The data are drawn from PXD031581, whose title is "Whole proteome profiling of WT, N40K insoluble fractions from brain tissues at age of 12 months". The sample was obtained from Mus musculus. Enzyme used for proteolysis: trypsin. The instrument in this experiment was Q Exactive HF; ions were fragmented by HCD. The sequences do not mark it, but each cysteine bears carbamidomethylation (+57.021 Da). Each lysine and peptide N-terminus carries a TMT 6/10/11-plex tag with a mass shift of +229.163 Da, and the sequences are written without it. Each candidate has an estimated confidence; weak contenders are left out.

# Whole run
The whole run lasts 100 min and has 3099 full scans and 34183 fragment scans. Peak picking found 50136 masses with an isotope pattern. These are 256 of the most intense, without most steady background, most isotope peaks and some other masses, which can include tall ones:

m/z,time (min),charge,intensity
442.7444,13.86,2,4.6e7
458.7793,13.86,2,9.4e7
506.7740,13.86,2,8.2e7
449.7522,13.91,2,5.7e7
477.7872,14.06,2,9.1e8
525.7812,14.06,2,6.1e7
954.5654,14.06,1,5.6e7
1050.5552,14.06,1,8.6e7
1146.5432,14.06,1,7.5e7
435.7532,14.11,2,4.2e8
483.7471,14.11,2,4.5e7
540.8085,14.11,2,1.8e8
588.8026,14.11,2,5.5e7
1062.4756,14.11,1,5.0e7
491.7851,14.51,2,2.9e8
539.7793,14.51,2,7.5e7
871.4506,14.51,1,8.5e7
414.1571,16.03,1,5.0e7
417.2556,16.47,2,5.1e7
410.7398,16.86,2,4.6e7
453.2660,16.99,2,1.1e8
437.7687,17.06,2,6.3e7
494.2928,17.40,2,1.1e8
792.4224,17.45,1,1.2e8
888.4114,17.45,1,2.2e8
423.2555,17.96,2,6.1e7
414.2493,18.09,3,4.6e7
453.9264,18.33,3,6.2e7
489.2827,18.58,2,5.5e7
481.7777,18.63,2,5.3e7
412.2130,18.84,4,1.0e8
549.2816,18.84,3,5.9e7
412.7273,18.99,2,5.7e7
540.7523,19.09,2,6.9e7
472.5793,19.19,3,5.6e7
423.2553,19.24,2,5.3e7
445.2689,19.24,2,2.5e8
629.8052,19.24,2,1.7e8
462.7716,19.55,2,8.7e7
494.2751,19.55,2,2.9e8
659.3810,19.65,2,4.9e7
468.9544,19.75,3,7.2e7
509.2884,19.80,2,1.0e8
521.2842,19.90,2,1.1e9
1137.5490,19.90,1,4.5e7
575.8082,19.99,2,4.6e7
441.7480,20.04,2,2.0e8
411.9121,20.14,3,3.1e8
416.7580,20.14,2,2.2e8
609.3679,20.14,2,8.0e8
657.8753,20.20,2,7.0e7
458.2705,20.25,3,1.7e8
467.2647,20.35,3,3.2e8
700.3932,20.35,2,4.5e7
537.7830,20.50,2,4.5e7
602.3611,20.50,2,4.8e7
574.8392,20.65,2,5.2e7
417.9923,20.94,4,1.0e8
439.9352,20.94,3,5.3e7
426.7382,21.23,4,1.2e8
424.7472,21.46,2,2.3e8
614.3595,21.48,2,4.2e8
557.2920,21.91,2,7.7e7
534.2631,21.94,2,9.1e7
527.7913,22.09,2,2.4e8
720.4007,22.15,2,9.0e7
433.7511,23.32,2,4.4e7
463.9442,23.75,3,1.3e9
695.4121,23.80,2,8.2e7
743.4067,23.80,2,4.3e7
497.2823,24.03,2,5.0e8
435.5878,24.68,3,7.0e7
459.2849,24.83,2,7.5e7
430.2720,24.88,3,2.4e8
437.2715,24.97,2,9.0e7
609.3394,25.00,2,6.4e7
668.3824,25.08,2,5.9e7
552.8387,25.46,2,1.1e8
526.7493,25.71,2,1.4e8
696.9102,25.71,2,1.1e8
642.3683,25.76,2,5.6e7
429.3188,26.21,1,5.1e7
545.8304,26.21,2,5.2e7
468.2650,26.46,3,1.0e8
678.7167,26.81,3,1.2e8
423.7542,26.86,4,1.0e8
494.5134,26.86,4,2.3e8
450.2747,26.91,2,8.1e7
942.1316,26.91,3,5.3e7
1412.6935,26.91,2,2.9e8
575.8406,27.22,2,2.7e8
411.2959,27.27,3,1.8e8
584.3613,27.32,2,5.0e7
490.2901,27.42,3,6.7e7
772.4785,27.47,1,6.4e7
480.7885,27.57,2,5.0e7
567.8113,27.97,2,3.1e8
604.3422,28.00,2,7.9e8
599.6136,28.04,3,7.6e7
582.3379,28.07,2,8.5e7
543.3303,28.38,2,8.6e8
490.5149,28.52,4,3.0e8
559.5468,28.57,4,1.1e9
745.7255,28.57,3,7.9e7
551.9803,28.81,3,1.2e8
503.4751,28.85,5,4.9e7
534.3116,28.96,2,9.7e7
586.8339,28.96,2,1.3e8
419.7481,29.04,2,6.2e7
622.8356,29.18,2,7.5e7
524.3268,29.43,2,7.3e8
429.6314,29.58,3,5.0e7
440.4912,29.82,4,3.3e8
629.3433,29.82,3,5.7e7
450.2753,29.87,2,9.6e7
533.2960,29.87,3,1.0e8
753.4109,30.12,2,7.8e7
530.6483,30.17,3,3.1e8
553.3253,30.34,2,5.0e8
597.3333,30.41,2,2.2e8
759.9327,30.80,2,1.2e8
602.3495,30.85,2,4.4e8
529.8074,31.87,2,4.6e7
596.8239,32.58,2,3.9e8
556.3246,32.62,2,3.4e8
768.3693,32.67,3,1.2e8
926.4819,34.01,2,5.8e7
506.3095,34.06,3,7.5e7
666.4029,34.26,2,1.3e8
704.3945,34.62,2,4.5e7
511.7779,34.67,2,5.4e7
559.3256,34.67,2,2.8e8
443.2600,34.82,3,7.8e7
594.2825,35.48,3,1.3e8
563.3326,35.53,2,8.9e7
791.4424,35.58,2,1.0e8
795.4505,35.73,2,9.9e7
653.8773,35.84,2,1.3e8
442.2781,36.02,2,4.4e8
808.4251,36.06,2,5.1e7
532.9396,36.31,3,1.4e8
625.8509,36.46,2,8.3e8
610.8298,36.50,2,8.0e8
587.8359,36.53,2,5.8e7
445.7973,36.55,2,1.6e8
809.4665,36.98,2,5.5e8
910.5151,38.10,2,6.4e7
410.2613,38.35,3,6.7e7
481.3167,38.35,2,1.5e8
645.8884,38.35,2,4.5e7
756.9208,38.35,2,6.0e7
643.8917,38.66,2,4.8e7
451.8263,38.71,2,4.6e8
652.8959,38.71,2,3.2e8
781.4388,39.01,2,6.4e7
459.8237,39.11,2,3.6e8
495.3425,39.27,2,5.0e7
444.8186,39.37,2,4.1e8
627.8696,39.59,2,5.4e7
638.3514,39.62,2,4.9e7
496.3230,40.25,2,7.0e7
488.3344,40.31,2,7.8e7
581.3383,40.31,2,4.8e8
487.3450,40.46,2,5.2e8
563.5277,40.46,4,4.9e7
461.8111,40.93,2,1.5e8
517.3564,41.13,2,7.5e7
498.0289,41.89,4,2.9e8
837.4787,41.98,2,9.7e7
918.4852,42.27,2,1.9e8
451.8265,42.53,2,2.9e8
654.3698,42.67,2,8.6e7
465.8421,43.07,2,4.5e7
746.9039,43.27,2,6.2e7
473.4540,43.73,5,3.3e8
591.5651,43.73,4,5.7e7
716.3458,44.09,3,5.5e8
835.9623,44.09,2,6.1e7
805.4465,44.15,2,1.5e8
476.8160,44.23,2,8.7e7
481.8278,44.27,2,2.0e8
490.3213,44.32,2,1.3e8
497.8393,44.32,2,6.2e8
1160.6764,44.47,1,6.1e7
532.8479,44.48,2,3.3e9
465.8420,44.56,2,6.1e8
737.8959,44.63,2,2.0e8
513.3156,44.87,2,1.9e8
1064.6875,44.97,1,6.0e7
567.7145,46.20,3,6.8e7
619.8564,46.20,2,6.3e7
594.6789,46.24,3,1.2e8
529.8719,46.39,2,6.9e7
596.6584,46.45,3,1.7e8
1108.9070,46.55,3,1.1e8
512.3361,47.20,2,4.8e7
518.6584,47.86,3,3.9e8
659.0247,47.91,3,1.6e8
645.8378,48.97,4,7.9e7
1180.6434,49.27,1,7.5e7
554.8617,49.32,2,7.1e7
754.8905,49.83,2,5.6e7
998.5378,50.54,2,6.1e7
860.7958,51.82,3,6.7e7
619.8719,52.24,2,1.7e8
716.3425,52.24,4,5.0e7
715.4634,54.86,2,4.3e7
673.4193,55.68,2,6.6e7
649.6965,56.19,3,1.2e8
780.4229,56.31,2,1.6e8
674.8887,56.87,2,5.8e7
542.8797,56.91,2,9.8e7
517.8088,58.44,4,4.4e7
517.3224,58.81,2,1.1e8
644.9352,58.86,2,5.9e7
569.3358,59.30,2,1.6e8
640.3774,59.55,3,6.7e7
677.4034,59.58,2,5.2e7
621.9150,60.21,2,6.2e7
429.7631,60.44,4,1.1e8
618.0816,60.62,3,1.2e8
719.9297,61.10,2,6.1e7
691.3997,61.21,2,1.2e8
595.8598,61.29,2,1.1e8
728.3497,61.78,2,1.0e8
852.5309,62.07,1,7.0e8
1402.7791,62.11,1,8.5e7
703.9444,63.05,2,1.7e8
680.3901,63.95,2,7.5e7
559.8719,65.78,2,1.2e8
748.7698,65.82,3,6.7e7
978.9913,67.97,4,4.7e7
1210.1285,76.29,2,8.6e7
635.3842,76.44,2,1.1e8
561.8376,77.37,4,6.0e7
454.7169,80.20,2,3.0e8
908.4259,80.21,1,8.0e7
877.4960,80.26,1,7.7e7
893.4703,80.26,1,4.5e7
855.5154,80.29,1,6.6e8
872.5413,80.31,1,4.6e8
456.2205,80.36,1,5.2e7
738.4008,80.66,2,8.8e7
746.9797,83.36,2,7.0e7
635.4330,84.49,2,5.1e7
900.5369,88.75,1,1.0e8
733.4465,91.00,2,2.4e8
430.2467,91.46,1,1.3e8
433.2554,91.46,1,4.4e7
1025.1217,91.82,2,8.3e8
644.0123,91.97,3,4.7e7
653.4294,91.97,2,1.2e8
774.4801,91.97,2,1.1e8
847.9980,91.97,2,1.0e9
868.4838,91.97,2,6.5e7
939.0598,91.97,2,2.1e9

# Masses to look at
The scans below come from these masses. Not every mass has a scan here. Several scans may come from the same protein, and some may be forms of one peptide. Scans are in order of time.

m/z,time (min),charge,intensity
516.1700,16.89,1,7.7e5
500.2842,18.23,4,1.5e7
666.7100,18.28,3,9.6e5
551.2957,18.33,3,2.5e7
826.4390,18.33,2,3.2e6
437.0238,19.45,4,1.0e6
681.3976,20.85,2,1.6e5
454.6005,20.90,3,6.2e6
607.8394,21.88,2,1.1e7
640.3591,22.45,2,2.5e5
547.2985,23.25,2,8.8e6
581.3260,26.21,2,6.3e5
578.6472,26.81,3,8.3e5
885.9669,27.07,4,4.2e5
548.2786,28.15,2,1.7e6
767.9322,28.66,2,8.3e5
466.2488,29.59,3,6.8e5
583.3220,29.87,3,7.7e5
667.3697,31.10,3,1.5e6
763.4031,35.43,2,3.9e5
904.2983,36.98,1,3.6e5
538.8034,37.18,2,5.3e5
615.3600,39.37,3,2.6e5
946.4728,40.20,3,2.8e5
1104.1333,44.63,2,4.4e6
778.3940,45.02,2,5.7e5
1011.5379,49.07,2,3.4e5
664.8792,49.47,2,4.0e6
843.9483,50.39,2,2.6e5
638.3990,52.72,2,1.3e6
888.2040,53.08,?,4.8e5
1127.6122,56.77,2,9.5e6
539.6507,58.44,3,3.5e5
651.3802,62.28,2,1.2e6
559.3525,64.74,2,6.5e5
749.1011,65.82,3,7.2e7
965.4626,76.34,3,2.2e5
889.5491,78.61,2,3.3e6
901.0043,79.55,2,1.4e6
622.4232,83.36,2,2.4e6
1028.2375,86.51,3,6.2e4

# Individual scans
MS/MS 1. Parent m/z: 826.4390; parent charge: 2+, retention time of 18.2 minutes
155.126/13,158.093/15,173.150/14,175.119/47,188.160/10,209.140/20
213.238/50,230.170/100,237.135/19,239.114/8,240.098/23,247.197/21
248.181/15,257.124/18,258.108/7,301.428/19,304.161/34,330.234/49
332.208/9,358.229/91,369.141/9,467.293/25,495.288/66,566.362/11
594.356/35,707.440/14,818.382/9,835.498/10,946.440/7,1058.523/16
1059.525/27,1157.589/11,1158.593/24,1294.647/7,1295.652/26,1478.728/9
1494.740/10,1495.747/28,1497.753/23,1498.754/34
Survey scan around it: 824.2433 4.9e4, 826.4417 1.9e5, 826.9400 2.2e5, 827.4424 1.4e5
Peptide matches: {"QHVLQQQQEER": 0.99}
What each peak is:
- 230.17: intact tag
- 358.23: b1
- 495.29: b2
- 330.23: a1
- 175.12: y1
- 594.36: b3
- 304.16: y2
- 467.29: a2
- 240.10: QE-H2O internal
- 209.14: HV-CO internal
- 237.14: HV internal
- 257.12: QQ internal
- 1058.52: y8
- 158.09: y1-NH3
- 707.44: b4
- 566.36: a3
- 1157.59: y9
- 835.50: b5
- 258.11: QE internal
- 1294.65: y10

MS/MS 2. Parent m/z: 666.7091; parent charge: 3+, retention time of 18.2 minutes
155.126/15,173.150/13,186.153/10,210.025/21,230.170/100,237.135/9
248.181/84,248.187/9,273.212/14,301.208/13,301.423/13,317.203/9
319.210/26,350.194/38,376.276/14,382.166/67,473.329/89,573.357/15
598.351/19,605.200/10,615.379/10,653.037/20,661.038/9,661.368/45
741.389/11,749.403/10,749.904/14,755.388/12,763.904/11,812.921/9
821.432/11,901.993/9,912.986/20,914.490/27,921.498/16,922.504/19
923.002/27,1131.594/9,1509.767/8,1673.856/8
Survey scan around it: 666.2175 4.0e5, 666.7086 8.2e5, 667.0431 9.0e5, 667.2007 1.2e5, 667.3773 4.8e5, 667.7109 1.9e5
Peptide matches: {"ASARPRPESSQEPK": 0.90}
What each peak is:
- 230.17: intact tag
- 473.33: y2
- 598.35: b4-NH3
- 376.28: y1
- 273.21: a1
- 301.21: b1
- 615.38: b4
- 661.04: parent-NH3^3

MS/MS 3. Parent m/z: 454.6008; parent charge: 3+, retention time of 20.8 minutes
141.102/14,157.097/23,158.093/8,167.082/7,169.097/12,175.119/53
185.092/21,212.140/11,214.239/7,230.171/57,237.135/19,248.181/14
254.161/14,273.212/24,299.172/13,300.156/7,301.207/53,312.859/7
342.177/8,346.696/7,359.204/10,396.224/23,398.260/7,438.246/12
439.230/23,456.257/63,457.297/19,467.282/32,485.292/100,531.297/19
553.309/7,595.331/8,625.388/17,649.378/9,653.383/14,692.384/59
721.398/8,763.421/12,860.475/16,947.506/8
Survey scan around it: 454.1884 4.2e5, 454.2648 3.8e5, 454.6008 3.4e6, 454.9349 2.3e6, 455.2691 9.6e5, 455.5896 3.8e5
Peptide matches: {"APSPAPRPPSR": 0.99}
What each peak is:
- 485.29: b3
- 456.26: y4
- 692.38: y6-NH3
- 230.17: intact tag
- 175.12: y1
- 301.21: b1
- 467.28: b3-H2O
- 273.21: a1
- 157.10: PS-CO internal
- 439.23: y4-NH3
- 185.09: PS internal
- 531.30: y10^2
- 457.30: a3
- 625.39: a5
- 860.48: y8-NH3
- 141.10: PA-CO internal
- 653.38: b5
- 254.16: PR internal
- 169.10: PA internal
- 763.42: y7-NH3
- 438.25: y4-H2O
- 359.20: y3
- 947.51: y9-NH3
- 158.09: y1-NH3
- 342.18: y3-NH3
- 595.33: y5-NH3
- 398.26: b2
- 167.08: PS-H2O internal
- 346.70: y6-NH3^2

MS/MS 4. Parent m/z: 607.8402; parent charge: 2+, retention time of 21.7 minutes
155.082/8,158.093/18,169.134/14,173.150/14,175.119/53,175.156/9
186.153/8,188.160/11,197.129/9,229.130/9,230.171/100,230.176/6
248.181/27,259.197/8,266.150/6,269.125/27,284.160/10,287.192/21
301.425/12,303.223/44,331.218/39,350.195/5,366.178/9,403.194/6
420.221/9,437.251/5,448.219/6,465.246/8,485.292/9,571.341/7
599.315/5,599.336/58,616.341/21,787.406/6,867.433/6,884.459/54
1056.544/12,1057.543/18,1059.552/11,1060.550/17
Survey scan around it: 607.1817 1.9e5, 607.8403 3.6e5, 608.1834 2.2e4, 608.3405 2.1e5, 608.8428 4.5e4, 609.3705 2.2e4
Peptide matches: {"TPGNPVSSAR": 0.99}
What each peak is:
- 230.17: intact tag
- 599.34: b4
- 884.46: y9
- 175.12: y1
- 303.22: a1
- 331.22: b1
- 269.13: PGN internal
- 616.34: y6
- 158.09: y1-NH3
- 169.13: PV-CO internal
- 284.16: PVS internal
- 366.18: PGNP internal
- 420.22: y4
- 197.13: PV internal
- 485.29: b3
- 229.13: y2-NH3
- 155.08: PG internal
- 465.25: PGNPV internal
- 571.34: a4
- 403.19: y4-NH3
- 867.43: y9-NH3
- 787.41: y8
- 266.15: PVS-H2O internal

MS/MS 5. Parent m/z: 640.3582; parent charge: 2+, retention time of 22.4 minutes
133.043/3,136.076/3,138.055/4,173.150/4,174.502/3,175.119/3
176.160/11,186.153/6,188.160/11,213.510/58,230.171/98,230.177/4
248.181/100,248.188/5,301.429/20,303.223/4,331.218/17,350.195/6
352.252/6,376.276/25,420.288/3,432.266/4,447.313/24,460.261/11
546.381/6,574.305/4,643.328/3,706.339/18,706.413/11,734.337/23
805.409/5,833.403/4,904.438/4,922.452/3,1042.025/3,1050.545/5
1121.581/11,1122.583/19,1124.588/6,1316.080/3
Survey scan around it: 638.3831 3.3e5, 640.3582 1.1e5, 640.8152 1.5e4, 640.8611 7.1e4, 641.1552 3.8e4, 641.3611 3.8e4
Peptide matches: {"TENCVAK": 0.99}
What each peak is:
- 230.17: intact tag
- 376.28: y1
- 447.31: y2
- 734.34: b4
- 706.34: a4
- 331.22: b1
- 460.26: b2
- 706.41: y4
- 546.38: y3
- 805.41: a5
- 432.27: a2
- 574.31: b3
- 833.40: b5
- 904.44: b6
- 303.22: a1
- 133.04: Imm-C(cam)

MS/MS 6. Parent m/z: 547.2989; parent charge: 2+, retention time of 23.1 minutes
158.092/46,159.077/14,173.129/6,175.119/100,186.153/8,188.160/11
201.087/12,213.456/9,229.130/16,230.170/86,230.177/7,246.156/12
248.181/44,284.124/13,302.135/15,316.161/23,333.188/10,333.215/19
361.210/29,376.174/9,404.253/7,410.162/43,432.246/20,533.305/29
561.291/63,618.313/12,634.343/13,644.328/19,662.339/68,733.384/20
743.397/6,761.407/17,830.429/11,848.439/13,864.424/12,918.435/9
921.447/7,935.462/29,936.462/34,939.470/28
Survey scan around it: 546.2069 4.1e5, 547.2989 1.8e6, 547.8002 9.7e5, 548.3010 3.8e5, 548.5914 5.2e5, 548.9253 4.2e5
Peptide matches: {"MAETVSAR": 0.99}
What each peak is:
- 175.12: y1
- 230.17: intact tag
- 662.34: b4
- 561.29: b3
- 158.09: y1-NH3
- 533.31: y5
- 361.21: b1
- 316.16: y3-NH3
- 432.25: b2
- 733.38: y7
- 333.22: a1
- 644.33: b4-H2O
- 761.41: b5
- 229.13: y2-NH3
- 302.14: AET internal
- 159.08: SA internal
- 634.34: a4
- 284.12: AET-H2O internal
- 848.44: b6
- 201.09: AE internal
- 246.16: y2
- 830.43: b6-H2O
- 333.19: y3
- 404.25: a2
- 743.40: b5-H2O

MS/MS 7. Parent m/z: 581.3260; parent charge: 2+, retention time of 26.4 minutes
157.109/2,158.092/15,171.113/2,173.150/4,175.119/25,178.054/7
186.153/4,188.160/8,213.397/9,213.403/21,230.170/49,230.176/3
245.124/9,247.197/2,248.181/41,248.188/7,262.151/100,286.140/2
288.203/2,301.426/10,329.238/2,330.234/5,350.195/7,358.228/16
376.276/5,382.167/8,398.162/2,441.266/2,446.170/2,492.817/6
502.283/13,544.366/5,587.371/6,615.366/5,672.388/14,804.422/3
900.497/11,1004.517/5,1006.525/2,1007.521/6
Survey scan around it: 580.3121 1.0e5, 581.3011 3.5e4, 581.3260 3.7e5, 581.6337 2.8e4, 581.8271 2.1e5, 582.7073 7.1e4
Peptide matches: {"QSGIGLDSR": 0.99}
What each peak is:
- 262.15: y2
- 230.17: intact tag
- 175.12: y1
- 358.23: b1
- 158.09: y1-NH3
- 672.39: b5
- 502.28: b3
- 900.50: b7
- 245.12: y2-NH3
- 350.20: y7-H2O^2
- 587.37: a4
- 615.37: b4
- 330.23: a1
- 804.42: y8
- 157.11: y1-H2O
- 286.14: GLD internal
- 171.11: GI internal

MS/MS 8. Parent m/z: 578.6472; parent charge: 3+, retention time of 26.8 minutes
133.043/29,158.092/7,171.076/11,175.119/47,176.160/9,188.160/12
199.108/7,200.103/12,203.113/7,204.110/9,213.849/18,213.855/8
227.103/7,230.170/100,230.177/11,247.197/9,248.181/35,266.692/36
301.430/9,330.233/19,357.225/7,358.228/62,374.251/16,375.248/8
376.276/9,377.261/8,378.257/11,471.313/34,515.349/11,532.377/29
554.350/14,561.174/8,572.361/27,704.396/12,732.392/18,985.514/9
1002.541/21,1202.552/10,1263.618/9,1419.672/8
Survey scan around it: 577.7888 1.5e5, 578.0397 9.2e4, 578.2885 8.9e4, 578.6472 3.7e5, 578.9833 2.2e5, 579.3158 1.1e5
Peptide matches: {"QLTCPEEDKR": 0.99}
What each peak is:
- 230.17: intact tag
- 358.23: b1
- 175.12: y1
- 266.69: y2^2
- 471.31: b2
- 532.38: y2
- 133.04: Imm-C(cam)
- 572.36: b3
- 1002.54: y6
- 330.23: a1
- 732.39: b4
- 554.35: b3-H2O
- 704.40: a4
- 515.35: y2-NH3
- 1202.55: b8
- 1263.62: y8
- 985.51: y6-NH3
- 227.10: PE internal
- 158.09: y1-NH3
- 199.11: PE-CO internal

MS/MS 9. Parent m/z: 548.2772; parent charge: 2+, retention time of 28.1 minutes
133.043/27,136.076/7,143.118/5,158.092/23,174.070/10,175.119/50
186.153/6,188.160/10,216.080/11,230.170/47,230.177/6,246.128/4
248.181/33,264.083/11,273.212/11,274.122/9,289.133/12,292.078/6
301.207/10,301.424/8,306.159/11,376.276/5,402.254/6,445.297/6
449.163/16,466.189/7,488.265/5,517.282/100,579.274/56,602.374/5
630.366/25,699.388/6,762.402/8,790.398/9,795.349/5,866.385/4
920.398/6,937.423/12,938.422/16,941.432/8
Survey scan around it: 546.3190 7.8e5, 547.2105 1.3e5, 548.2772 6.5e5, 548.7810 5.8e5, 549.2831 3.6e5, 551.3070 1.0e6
Peptide matches: {"ATDICMR": 0.99}
What each peak is:
- 517.28: b3
- 579.27: y4
- 175.12: y1
- 230.17: intact tag
- 133.04: Imm-C(cam)
- 630.37: b4
- 158.09: y1-NH3
- 449.16: y3-NH3
- 289.13: y2-NH3
- 273.21: a1
- 306.16: y2
- 264.08: CM-CO internal
- 301.21: b1
- 274.12: IC internal
- 790.40: b5
- 762.40: a5
- 466.19: y3
- 292.08: CM internal
- 402.25: b2
- 602.37: a4
- 795.35: y6
- 246.13: IC-CO internal

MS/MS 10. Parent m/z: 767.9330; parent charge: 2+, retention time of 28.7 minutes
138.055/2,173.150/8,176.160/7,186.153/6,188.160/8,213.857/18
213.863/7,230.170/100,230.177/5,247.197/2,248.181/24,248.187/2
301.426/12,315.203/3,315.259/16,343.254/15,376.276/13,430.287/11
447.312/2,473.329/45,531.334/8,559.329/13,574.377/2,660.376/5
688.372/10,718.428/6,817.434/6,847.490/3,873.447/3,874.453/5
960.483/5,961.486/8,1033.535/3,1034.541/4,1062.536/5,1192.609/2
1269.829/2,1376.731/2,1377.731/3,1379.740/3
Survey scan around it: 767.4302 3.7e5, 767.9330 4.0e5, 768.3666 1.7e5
Peptide matches: {"LSEEQGSTPK isolated at M+1": 0.99}
What each peak is:
- 230.17: intact tag
- 473.33: y2
- 315.26: a1
- 343.25: b1
- 376.28: y1
- 559.33: b3
- 430.29: b2
- 688.37: b4
- 961.49: b7 M+1
- 531.33: a3
- 718.43: y5
- 874.45: b6 M+1
- 660.38: a4
- 960.48: b7
- 873.45: b6
- 574.38: y3

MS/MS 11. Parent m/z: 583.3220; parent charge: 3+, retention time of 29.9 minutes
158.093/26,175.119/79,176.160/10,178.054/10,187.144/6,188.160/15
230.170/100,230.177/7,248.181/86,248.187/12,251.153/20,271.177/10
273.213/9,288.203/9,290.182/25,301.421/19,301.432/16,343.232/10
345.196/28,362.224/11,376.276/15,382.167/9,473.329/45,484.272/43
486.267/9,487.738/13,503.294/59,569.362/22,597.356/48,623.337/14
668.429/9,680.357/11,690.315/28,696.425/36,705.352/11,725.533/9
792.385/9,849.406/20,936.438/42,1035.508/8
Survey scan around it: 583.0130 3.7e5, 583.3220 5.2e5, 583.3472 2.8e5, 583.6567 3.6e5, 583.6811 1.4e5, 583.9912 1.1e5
Peptide matches: {"DRLVVSGSSDNTIR": 0.99}
What each peak is:
- 230.17: intact tag
- 175.12: y1
- 503.29: y4
- 597.36: b3-NH3
- 484.27: b2-NH3
- 936.44: y9
- 696.43: b4-NH3
- 345.20: b1
- 158.09: y1-NH3
- 251.15: b2^2
- 849.41: y8
- 623.34: b10^2
- 705.35: y6
- 680.36: b11^2
- 271.18: y2-NH3
- 792.39: y7
- 288.20: y2
- 486.27: y4-NH3
- 1035.51: y10

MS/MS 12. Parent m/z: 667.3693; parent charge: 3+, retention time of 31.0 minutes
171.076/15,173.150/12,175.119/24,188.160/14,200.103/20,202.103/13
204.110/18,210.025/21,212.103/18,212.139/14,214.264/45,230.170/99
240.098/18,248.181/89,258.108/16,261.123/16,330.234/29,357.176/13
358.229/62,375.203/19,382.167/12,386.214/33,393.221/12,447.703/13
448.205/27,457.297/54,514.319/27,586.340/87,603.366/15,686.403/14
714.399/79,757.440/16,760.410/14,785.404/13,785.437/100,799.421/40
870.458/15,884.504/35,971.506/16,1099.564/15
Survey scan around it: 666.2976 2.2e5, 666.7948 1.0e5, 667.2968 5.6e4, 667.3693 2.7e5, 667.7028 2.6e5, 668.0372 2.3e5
Peptide matches: {"QVEQAVQTAPYR[Methyl]GGPR": 0.85}
What each peak is:
- 785.44: b5
- 230.17: intact tag
- 586.34: b3
- 714.40: b4
- 358.23: b1
- 457.30: b2
- 799.42: y7-NH3
- 884.50: b6
- 386.21: y4
- 330.23: a1
- 175.12: y1
- 200.10: QA internal
- 240.10: EQ-H2O internal
- 212.10: GGP internal
- 261.12: PY internal
- 971.51: y9-NH3
- 258.11: EQ internal
- 757.44: a5
- 1099.56: y10-NH3
- 870.46: y8-NH3
- 686.40: a4
- 357.18: VEQ internal

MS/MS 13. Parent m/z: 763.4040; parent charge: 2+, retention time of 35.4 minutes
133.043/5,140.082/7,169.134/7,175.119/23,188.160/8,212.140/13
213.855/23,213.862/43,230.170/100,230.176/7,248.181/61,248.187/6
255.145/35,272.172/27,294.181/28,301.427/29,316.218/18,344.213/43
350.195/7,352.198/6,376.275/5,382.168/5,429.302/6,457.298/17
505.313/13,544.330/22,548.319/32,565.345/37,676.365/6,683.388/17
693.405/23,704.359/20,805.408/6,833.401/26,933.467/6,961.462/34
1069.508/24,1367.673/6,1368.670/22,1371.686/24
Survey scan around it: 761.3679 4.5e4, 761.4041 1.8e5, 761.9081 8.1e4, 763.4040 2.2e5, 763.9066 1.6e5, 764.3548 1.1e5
Peptide matches: {"NLSCEQPPVPR": 0.99}
What each peak is:
- 230.17: intact tag
- 344.21: b1
- 565.35: y5
- 255.15: y2-NH3
- 961.46: b6
- 548.32: y5-NH3
- 294.18: PPV internal
- 272.17: y2
- 833.40: b5
- 1069.51: y9
- 175.12: y1
- 693.41: y6
- 544.33: b3
- 704.36: b4
- 316.22: a1
- 457.30: b2
- 676.37: a4
- 429.30: a2
- 805.41: a5
- 933.47: a6
- 133.04: Imm-C(cam)

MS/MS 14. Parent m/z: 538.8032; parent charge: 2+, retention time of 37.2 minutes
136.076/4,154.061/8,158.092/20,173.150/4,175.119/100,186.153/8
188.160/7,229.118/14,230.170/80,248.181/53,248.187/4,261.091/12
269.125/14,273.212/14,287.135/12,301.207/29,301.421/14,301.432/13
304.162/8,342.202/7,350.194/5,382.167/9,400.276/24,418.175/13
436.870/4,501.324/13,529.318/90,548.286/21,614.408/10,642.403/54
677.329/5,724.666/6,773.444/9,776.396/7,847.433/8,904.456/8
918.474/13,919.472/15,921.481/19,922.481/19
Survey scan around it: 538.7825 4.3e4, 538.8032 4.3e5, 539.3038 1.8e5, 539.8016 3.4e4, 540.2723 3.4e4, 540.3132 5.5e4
Peptide matches: {"AVELMER": 0.99}
What each peak is:
- 175.12: y1
- 529.32: b3
- 230.17: intact tag
- 642.40: b4
- 301.21: b1
- 400.28: b2
- 548.29: y4
- 158.09: y1-NH3
- 229.12: VE internal
- 273.21: a1
- 418.18: y3-NH3
- 501.32: a3
- 261.09: ME internal
- 287.14: y2-NH3
- 614.41: a4
- 773.44: b5
- 304.16: y2
- 776.40: y6
- 342.20: VEL internal
- 677.33: y5

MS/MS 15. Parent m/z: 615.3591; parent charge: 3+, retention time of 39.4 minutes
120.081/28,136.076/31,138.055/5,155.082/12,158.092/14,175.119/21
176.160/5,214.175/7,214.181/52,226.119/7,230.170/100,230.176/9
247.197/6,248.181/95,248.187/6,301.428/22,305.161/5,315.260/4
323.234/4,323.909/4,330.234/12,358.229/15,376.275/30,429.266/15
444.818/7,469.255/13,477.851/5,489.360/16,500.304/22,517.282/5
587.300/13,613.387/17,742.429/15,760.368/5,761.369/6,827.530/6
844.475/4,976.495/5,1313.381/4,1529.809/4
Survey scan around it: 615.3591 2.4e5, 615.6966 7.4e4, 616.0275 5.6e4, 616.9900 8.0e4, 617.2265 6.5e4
Peptide matches: {"QAALEEEQARLK": 0.99}
What each peak is:
- 230.17: intact tag
- 376.28: y1
- 500.30: b3
- 613.39: b4
- 489.36: y2
- 742.43: b5
- 358.23: b1
- 429.27: b2
- 330.23: a1
- 827.53: y5-NH3
- 323.23: y3^2

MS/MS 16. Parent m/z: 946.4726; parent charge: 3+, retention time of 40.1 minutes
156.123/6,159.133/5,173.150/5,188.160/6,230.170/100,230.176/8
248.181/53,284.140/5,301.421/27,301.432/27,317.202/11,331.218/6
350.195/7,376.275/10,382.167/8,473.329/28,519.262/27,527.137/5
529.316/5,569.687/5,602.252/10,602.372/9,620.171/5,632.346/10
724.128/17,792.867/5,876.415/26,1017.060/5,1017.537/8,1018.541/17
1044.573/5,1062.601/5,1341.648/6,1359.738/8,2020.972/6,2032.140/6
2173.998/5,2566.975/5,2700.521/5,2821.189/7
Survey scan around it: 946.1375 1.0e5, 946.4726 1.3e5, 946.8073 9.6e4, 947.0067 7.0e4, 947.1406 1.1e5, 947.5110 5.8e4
Peptide matches: {"SSDLEDNRSEDSVRPWTCPK isolated at M+1": 0.90}
What each peak is:
- 230.17: intact tag
- 473.33: y2
- 519.26: b3
- 876.42: b6
- 1018.54: y6 M+1
- 317.20: b1
- 376.28: y1
- 632.35: b4
- 1359.74: y9
- 1017.54: y6

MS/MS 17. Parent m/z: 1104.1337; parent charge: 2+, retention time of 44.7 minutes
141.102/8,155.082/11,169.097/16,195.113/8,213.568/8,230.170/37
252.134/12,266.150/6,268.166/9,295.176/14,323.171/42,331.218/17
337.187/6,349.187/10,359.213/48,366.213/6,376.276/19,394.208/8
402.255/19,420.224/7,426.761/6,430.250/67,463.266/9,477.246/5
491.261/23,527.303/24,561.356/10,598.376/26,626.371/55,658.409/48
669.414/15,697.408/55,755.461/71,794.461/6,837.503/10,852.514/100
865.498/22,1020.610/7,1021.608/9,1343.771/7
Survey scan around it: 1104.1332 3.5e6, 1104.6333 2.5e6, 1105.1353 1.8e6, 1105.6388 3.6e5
Peptide matches: {"EAPVAPAPGPAPAPPPGQK": 0.99}
What each peak is:
- 852.51: y6
- 755.46: y5
- 430.25: b2
- 697.41: b5
- 626.37: b4
- 658.41: y4
- 359.21: b1
- 323.17: PAPG internal
- 230.17: intact tag
- 598.38: a4
- 527.30: b3
- 491.26: PAPGPA internal
- 865.50: b7
- 376.28: y1
- 402.26: a2
- 331.22: a1
- 169.10: AP internal
- 669.41: a5
- 252.13: PGP internal
- 155.08: PG internal
- 837.50: a7
- 561.36: y3
- 349.19: PPPG internal
- 268.17: APV internal
- 1021.61: y8 M+1
- 141.10: AP-CO internal
- 195.11: PP internal
- 420.22: PAPGP internal
- 1020.61: y8
- 266.15: PAP internal
- 794.46: b6
- 337.19: APAP internal
- 477.25: PPPGQ internal

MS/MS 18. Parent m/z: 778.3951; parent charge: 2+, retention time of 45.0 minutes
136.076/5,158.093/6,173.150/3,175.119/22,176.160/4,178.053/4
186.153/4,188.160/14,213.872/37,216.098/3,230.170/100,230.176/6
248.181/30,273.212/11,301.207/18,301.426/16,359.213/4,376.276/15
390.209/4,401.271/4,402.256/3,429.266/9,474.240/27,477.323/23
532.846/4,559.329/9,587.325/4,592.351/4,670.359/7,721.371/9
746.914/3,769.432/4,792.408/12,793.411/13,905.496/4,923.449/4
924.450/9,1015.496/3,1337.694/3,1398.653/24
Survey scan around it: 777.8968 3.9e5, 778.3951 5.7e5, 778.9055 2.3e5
Peptide matches: {"AQYEAMLETNR isolated at M+1": 0.99}
What each peak is:
- 230.17: intact tag
- 175.12: y1
- 301.21: b1
- 793.41: b5 M+1
- 792.41: b5
- 273.21: a1
- 429.27: b2
- 924.45: b6 M+1
- 721.37: b4
- 158.09: y1-NH3
- 136.08: Imm-Y
- 923.45: b6
- 390.21: y3
- 401.27: a2

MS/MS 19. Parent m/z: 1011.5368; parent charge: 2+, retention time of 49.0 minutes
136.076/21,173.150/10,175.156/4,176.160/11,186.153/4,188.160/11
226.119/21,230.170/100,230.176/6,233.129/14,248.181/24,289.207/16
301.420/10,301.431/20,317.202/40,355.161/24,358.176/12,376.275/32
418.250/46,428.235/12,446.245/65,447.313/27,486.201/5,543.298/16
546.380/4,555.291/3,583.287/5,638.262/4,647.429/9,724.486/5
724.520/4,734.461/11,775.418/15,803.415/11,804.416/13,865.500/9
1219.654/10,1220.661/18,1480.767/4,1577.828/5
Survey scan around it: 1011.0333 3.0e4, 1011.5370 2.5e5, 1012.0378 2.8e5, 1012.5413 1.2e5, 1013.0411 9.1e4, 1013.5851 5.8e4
Peptide matches: {"SEPPYPQEMSTVAK": 0.99}
What each peak is:
- 230.17: intact tag
- 446.25: b2
- 418.25: a2
- 317.20: b1
- 376.28: y1
- 447.31: y2
- 355.16: PQE internal
- 136.08: Imm-Y
- 226.12: PQ internal
- 289.21: a1
- 543.30: b3
- 775.42: a5
- 358.18: PPY internal
- 428.24: b2-H2O
- 803.42: b5
- 734.46: y5
- 1219.65: y9
- 865.50: y6
- 647.43: y4
- 486.20: PQEM internal
- 583.29: PPYPQ internal
- 546.38: y3

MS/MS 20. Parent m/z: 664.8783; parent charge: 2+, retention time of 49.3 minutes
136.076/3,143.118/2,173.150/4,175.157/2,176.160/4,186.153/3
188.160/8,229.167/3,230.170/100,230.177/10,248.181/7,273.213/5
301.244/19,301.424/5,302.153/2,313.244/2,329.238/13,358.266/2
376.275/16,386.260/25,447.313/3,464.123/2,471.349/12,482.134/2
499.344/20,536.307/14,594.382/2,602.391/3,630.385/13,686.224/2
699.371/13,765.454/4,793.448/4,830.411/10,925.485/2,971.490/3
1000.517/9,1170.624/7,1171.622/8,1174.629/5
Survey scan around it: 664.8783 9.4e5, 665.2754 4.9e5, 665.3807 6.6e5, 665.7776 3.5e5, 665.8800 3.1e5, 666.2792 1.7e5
Peptide matches: {"VGIMYCK": 0.99}
What each peak is:
- 230.17: intact tag
- 386.26: b2
- 499.34: b3
- 301.24: a1
- 376.28: y1
- 536.31: y2
- 630.39: b4
- 329.24: b1
- 699.37: y3
- 471.35: a3
- 830.41: y4
- 1000.52: y6
- 765.45: a5
- 793.45: b5
- 136.08: Imm-Y
- 602.39: a4
- 302.15: GIM internal
- 358.27: a2

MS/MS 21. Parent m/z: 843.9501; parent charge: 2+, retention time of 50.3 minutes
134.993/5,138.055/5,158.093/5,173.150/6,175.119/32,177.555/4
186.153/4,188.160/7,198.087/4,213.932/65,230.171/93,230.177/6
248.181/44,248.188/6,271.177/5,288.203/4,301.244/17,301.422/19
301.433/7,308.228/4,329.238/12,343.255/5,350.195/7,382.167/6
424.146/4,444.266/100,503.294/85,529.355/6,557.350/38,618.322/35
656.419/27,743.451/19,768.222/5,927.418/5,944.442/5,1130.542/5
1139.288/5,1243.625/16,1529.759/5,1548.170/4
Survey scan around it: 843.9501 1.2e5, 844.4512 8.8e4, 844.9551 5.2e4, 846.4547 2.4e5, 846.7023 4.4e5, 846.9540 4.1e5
Peptide matches: {"VDIVSPGGDN[Deamidated]AGSLR": 0.99}
What each peak is:
- 444.27: b2
- 230.17: intact tag
- 503.29: y5
- 557.35: b3
- 618.32: y6
- 175.12: y1
- 656.42: b4
- 743.45: b5
- 301.24: a1
- 1243.63: y13
- 329.24: b1
- 529.36: a3
- 271.18: y2-NH3
- 944.44: y10
- 927.42: y10-NH3
- 158.09: y1-NH3
- 1130.54: y12
- 288.20: y2

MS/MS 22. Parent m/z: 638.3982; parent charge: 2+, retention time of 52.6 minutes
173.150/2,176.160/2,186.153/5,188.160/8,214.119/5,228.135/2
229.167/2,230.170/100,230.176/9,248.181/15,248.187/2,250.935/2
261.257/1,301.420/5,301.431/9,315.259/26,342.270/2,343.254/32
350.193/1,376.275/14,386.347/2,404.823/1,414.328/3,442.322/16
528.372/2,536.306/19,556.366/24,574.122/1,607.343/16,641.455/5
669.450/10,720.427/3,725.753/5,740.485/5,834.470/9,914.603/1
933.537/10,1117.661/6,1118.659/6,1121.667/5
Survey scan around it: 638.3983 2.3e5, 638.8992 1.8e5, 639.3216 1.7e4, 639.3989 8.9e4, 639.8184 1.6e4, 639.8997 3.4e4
Peptide matches: {"IVNLACK": 0.99}
What each peak is:
- 230.17: intact tag
- 343.25: b1
- 315.26: a1
- 556.37: b3
- 536.31: y2
- 607.34: y3
- 442.32: b2
- 376.28: y1
- 933.54: y6
- 669.45: b4
- 834.47: y5
- 641.46: a4
- 214.12: VN internal
- 740.49: b5
- 720.43: y4
- 414.33: a2
- 228.14: NL internal
- 528.37: a3

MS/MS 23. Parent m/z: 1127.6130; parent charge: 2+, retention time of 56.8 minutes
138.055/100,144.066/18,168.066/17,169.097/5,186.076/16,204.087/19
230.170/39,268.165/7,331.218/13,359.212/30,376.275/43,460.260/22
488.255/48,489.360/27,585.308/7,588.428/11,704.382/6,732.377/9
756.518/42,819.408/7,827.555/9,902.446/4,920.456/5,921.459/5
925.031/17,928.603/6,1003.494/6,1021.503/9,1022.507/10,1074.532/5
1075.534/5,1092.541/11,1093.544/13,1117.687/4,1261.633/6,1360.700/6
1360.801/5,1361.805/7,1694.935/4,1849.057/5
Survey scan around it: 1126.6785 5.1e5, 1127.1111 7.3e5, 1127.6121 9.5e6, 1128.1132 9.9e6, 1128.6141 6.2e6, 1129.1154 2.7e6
Peptide matches: unassigned

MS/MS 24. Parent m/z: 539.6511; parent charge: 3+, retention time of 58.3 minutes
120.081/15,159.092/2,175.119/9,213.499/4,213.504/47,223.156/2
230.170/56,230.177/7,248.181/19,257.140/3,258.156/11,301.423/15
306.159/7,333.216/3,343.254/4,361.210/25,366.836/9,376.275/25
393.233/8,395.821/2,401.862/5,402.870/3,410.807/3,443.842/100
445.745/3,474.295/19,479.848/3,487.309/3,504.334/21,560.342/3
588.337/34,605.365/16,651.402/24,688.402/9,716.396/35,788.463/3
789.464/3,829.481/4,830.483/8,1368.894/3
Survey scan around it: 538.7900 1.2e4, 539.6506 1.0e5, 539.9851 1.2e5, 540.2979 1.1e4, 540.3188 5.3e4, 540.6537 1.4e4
Peptide matches: {"MLNQLHFQK": 0.99}
What each peak is:
- 230.17: intact tag
- 716.40: b4
- 588.34: b3
- 376.28: y1
- 361.21: b1
- 651.40: y3
- 504.33: y2
- 474.30: b2
- 120.08: Imm-F
- 688.40: a4
- 829.48: b5
- 333.22: a1
- 789.46: y4 M+1
- 788.46: y4
- 487.31: y2-NH3
- 560.34: a3

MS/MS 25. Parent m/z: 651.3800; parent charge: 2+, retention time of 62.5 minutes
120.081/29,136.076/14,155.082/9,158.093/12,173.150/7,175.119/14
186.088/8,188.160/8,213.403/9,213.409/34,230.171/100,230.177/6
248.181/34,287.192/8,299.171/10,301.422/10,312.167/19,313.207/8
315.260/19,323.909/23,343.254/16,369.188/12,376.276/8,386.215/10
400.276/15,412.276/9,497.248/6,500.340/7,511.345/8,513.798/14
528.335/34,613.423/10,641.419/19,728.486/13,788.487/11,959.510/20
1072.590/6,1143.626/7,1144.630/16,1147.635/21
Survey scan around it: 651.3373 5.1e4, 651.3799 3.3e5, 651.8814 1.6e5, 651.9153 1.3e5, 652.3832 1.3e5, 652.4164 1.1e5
Peptide matches: {"LGQLFQGPGR": 0.99}
What each peak is:
- 230.17: intact tag
- 528.34: b3
- 120.08: Imm-F
- 959.51: y9
- 641.42: b4
- 315.26: a1
- 312.17: y3-NH3
- 343.25: b1
- 400.28: b2
- 175.12: y1
- 158.09: y1-NH3
- 369.19: y4-NH3
- 788.49: b5
- 613.42: a4
- 299.17: GQL internal
- 386.22: y4
- 500.34: a3
- 497.25: y5-NH3

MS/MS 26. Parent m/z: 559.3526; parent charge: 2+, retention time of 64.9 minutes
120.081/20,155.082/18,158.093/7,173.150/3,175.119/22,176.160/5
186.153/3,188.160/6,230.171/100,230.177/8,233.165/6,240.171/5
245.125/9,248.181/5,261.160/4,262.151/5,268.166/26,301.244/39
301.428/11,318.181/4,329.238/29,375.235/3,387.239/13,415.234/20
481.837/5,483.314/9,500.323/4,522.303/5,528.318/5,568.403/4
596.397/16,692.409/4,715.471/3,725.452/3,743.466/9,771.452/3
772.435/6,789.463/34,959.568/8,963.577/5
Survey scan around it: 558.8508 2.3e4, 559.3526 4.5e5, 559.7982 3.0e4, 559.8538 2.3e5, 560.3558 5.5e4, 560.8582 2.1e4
Peptide matches: {"VPGIFISR": 0.99}
What each peak is:
- 230.17: intact tag
- 301.24: a1
- 789.46: y7
- 329.24: b1
- 268.17: PGI internal
- 175.12: y1
- 415.23: PGIF internal
- 120.08: Imm-F
- 155.08: PG internal
- 596.40: b4
- 483.31: b3
- 245.13: y2-NH3
- 743.47: b5
- 158.09: y1-NH3
- 772.44: y7-NH3
- 233.17: IF-CO internal
- 262.15: y2
- 528.32: PGIFI internal
- 522.30: y4
- 568.40: a4
- 692.41: y6
- 318.18: GIF internal
- 261.16: IF internal
- 771.45: y7-H2O
- 725.45: b5-H2O
- 715.47: a5
- 375.24: y3

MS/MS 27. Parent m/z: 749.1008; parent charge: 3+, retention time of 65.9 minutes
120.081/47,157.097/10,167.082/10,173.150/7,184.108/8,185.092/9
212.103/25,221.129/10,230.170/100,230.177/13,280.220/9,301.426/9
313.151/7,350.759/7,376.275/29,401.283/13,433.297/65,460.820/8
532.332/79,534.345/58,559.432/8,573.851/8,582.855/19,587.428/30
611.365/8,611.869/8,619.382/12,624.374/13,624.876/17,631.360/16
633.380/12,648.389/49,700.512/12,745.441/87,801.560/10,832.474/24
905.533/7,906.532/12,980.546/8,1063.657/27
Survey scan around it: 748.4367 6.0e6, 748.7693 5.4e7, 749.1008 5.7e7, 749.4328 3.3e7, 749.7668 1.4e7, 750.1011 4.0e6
Peptide matches: no confident match

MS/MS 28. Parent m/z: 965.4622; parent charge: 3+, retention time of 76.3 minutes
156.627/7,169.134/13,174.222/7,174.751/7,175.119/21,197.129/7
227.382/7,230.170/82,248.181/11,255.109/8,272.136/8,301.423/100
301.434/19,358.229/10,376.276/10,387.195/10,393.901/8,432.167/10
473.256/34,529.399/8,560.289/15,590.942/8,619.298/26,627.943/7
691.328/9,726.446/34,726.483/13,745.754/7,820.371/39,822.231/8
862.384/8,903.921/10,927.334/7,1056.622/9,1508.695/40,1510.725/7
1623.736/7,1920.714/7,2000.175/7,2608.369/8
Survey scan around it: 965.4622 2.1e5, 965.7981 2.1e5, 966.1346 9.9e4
Peptide matches: {"QDSMEPVVRDPCYLINEGICNR": 0.99}
What each peak is:
- 230.17: intact tag
- 1508.70: y12
- 820.37: b5
- 473.26: b2
- 619.30: y5
- 175.12: y1
- 560.29: b3
- 358.23: b1
- 432.17: y3-NH3
- 903.92: b13^2
- 691.33: b4
- 272.14: y2-NH3
- 862.38: y7
- 1623.74: y13

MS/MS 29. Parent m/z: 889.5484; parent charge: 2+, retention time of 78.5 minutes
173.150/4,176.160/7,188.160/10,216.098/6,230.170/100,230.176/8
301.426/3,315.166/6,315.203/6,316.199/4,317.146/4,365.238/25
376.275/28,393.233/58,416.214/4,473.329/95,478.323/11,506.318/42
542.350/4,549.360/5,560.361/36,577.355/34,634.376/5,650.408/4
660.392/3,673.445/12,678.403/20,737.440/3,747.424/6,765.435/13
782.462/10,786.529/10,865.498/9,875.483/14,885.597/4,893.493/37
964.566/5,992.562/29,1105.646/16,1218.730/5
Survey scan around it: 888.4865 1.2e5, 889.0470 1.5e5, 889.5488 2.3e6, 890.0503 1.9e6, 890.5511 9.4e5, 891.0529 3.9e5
Peptide matches: {"YLATSQVLLSPK": 0.99}
What each peak is:
- 230.17: intact tag
- 473.33: y2
- 393.23: b1
- 506.32: b2
- 893.49: b6
- 560.36: y3
- 577.36: b3
- 992.56: b7
- 376.28: y1
- 365.24: a1
- 678.40: b4
- 1105.65: b8
- 875.48: b6-H2O
- 765.44: b5
- 673.45: y4
- 478.32: a2
- 786.53: y5
- 865.50: a6
- 747.42: b5-H2O
- 216.10: SQ internal
- 315.17: SQV internal
- 964.57: a7
- 1218.73: b9
- 549.36: a3
- 650.41: a4
- 317.15: TSQ internal
- 885.60: y6
- 416.21: TSQV internal
- 542.35: y3-H2O
- 660.39: b4-H2O
- 737.44: a5

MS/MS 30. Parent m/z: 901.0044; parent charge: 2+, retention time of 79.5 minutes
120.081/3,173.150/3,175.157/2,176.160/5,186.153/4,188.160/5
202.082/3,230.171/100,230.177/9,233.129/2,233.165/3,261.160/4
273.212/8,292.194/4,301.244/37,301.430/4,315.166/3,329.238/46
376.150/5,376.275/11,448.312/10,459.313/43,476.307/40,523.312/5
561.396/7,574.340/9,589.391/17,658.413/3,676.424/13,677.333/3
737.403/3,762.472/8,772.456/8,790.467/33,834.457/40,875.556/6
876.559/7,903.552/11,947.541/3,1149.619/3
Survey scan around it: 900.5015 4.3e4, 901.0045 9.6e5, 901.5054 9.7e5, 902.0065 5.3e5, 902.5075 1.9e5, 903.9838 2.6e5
Peptide matches: {"VFISNIPYDM[Oxidation]K": 0.99}
What each peak is:
- 230.17: intact tag
- 329.24: b1
- 459.31: y2-CH4SO
- 476.31: b2
- 834.46: y5-CH4SO
- 301.24: a1
- 790.47: b5
- 589.39: b3
- 676.42: b4
- 376.28: y1
- 903.55: b6
- 448.31: a2
- 574.34: y3-CH4SO
- 762.47: a5
- 772.46: b5-H2O
- 561.40: a3
- 875.56: a6
- 376.15: PYD internal
- 523.31: y2
- 261.16: FI internal
- 120.08: Imm-F
- 233.17: FI-CO internal
- 947.54: y6-CH4SO
- 315.17: ISN internal
- 658.41: b4-H2O
- 202.08: SN internal
- 737.40: y4-CH4SO

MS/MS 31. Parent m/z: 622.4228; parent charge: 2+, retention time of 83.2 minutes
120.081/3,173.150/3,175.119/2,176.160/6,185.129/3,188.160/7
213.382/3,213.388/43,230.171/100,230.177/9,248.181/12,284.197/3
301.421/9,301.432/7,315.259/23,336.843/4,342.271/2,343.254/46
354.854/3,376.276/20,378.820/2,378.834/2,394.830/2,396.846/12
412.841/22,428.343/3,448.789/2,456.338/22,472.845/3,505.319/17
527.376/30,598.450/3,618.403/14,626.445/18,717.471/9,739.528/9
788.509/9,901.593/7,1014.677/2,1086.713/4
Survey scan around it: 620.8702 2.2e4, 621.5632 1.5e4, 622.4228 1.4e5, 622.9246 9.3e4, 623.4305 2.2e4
Peptide matches: {"LIAVLEK": 0.65, "LLAVLEK": 0.35}
What each peak is, assuming the first:
- 230.17: intact tag
- 343.25: b1
- 527.38: b3
- 315.26: a1
- 456.34: b2
- 376.28: y1
- 626.45: b4
- 505.32: y2
- 618.40: y3
- 788.51: y5
- 717.47: y4
- 739.53: b5
- 901.59: y6
- 284.20: IAV internal
- 428.34: a2
- 185.13: IA internal
- 598.45: a4

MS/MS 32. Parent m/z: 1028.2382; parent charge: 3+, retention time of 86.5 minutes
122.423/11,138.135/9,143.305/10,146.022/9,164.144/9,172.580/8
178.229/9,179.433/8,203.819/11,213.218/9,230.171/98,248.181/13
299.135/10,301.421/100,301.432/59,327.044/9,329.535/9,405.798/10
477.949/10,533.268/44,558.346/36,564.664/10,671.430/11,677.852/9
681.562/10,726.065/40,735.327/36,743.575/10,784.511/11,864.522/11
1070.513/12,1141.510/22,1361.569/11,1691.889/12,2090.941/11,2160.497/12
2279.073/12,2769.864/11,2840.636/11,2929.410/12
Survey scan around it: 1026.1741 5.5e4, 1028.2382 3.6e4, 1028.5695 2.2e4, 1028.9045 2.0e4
Peptide matches: {"SLQLLKPSNLSSLTPPPDSDSSPSR isolated at M+1": 0.80, "SLQLLKPSN[Deamidated]LSSLTPPPDSDSSPSR": 0.10}
What each peak is, assuming the first:
- 230.17: intact tag
- 533.27: y5
- 735.33: y7
- 558.35: b3
- 1141.51: y11
- 671.43: b4
- 784.51: b5
- 299.14: PSN internal

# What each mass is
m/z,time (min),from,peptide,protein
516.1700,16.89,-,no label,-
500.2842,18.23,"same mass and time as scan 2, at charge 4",ASARPRPESSQEPK,Bsn
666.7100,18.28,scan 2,ASARPRPESSQEPK,Bsn
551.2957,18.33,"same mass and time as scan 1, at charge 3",QHVLQQQQEER,Bsn
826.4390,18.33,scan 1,QHVLQQQQEER,Bsn
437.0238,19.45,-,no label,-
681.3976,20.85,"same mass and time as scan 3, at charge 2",APSPAPRPPSR,Gprin1
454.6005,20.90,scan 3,APSPAPRPPSR,Gprin1
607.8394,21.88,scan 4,TPGNPVSSAR,Clasp2
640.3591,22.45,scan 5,TENCVAK,Btrc
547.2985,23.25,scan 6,MAETVSAR,Gprin1
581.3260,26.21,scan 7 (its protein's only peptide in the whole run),QSGIGLDSR,Aifm3 (rests on one peptide)
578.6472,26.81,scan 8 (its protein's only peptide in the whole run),QLTCPEEDKR,Cacna1c (rests on one peptide)
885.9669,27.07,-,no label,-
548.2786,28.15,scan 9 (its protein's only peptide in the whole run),ATDICMR,Plekhf1 (rests on one peptide)
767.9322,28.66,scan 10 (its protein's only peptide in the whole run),LSEEQGSTPK isolated at M+1,Fam13c (rests on one peptide)
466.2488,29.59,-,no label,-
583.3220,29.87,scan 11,DRLVVSGSSDNTIR,Btrc (or a close relative)
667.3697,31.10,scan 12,QVEQAVQTAPYR[Methyl]GGPR,Bsn
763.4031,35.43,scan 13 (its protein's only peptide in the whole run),NLSCEQPPVPR,Fam13c (rests on one peptide)
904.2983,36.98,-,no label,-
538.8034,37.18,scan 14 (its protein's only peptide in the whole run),AVELMER,Ckap5 (rests on one peptide)
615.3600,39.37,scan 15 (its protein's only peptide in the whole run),QAALEEEQARLK,Picalm (rests on one peptide)
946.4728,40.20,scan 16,SSDLEDNRSEDSVRPWTCPK isolated at M+1,Sipa1l1
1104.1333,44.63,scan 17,EAPVAPAPGPAPAPPPGQK,Bsn
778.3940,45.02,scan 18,AQYEAMLETNR isolated at M+1,-
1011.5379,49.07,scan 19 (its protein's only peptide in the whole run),SEPPYPQEMSTVAK,Rps6ka5 (rests on one peptide)
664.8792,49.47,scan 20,VGIMYCK,Sipa1l1
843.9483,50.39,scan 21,VDIVSPGGDN[Deamidated]AGSLR,Gprin1
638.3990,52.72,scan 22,IVNLACK,Agps
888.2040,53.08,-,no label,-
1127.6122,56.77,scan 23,no label,-
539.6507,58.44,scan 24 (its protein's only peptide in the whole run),MLNQLHFQK,Spata7 (rests on one peptide)
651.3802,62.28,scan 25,LGQLFQGPGR,Bsn
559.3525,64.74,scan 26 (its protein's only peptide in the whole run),VPGIFISR,Pard6a (or a close relative) (rests on one peptide)
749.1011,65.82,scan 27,no label,-
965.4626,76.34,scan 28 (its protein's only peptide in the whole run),QDSMEPVVRDPCYLINEGICNR,Tsc22d3 (or a close relative) (rests on one peptide)
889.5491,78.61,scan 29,YLATSQVLLSPK,Ighm
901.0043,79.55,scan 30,VFISNIPYDM[Oxidation]K,Myef2
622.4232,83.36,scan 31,LIAVLEK (I or L uncertain),Tax1bp1 (or a close relative)
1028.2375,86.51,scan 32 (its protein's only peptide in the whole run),SLQLLKPSNLSSLTPPPDSDSSPSR isolated at M+1 (uncertain),Ccser2 (or a close relative) (rests on one peptide)

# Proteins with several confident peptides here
- Scans 1, 2, 12, 17 and 25: 5 peptides of Protein bassoon (Bsn, O88737). These scans cover residues 891-904, 1781-1796, 2006-2015, 2325-2343 and 2432-2442 of its 3942 residues.
- Scans 3, 6 and 21: 3 peptides of G protein-regulated inducer of neurite outgrowth 1 (Gprin1, Q3UNH4). These scans cover residues 178-192, 326-333 and 762-772 of its 932 residues.
- Scans 5 and 11: 2 peptides of F-box/WD repeat-containing protein 1A (Btrc, Q3ULA2). These scans cover residues 102-108 and 476-489 of its 605 residues. 1 of the peptides could also come from a close relative.
- Scans 10 and 13: 2 peptides of Protein FAM13C (Fam13c, Q9DBR2). These scans cover residues 367-376 and 381-391 of its 601 residues.
- Scans 16 and 20: 2 peptides of Signal-induced proliferation-associated 1-like protein 1 (Sipa1l1, Q8C0T5). These scans cover residues 310-329 and 613-619 of its 1782 residues.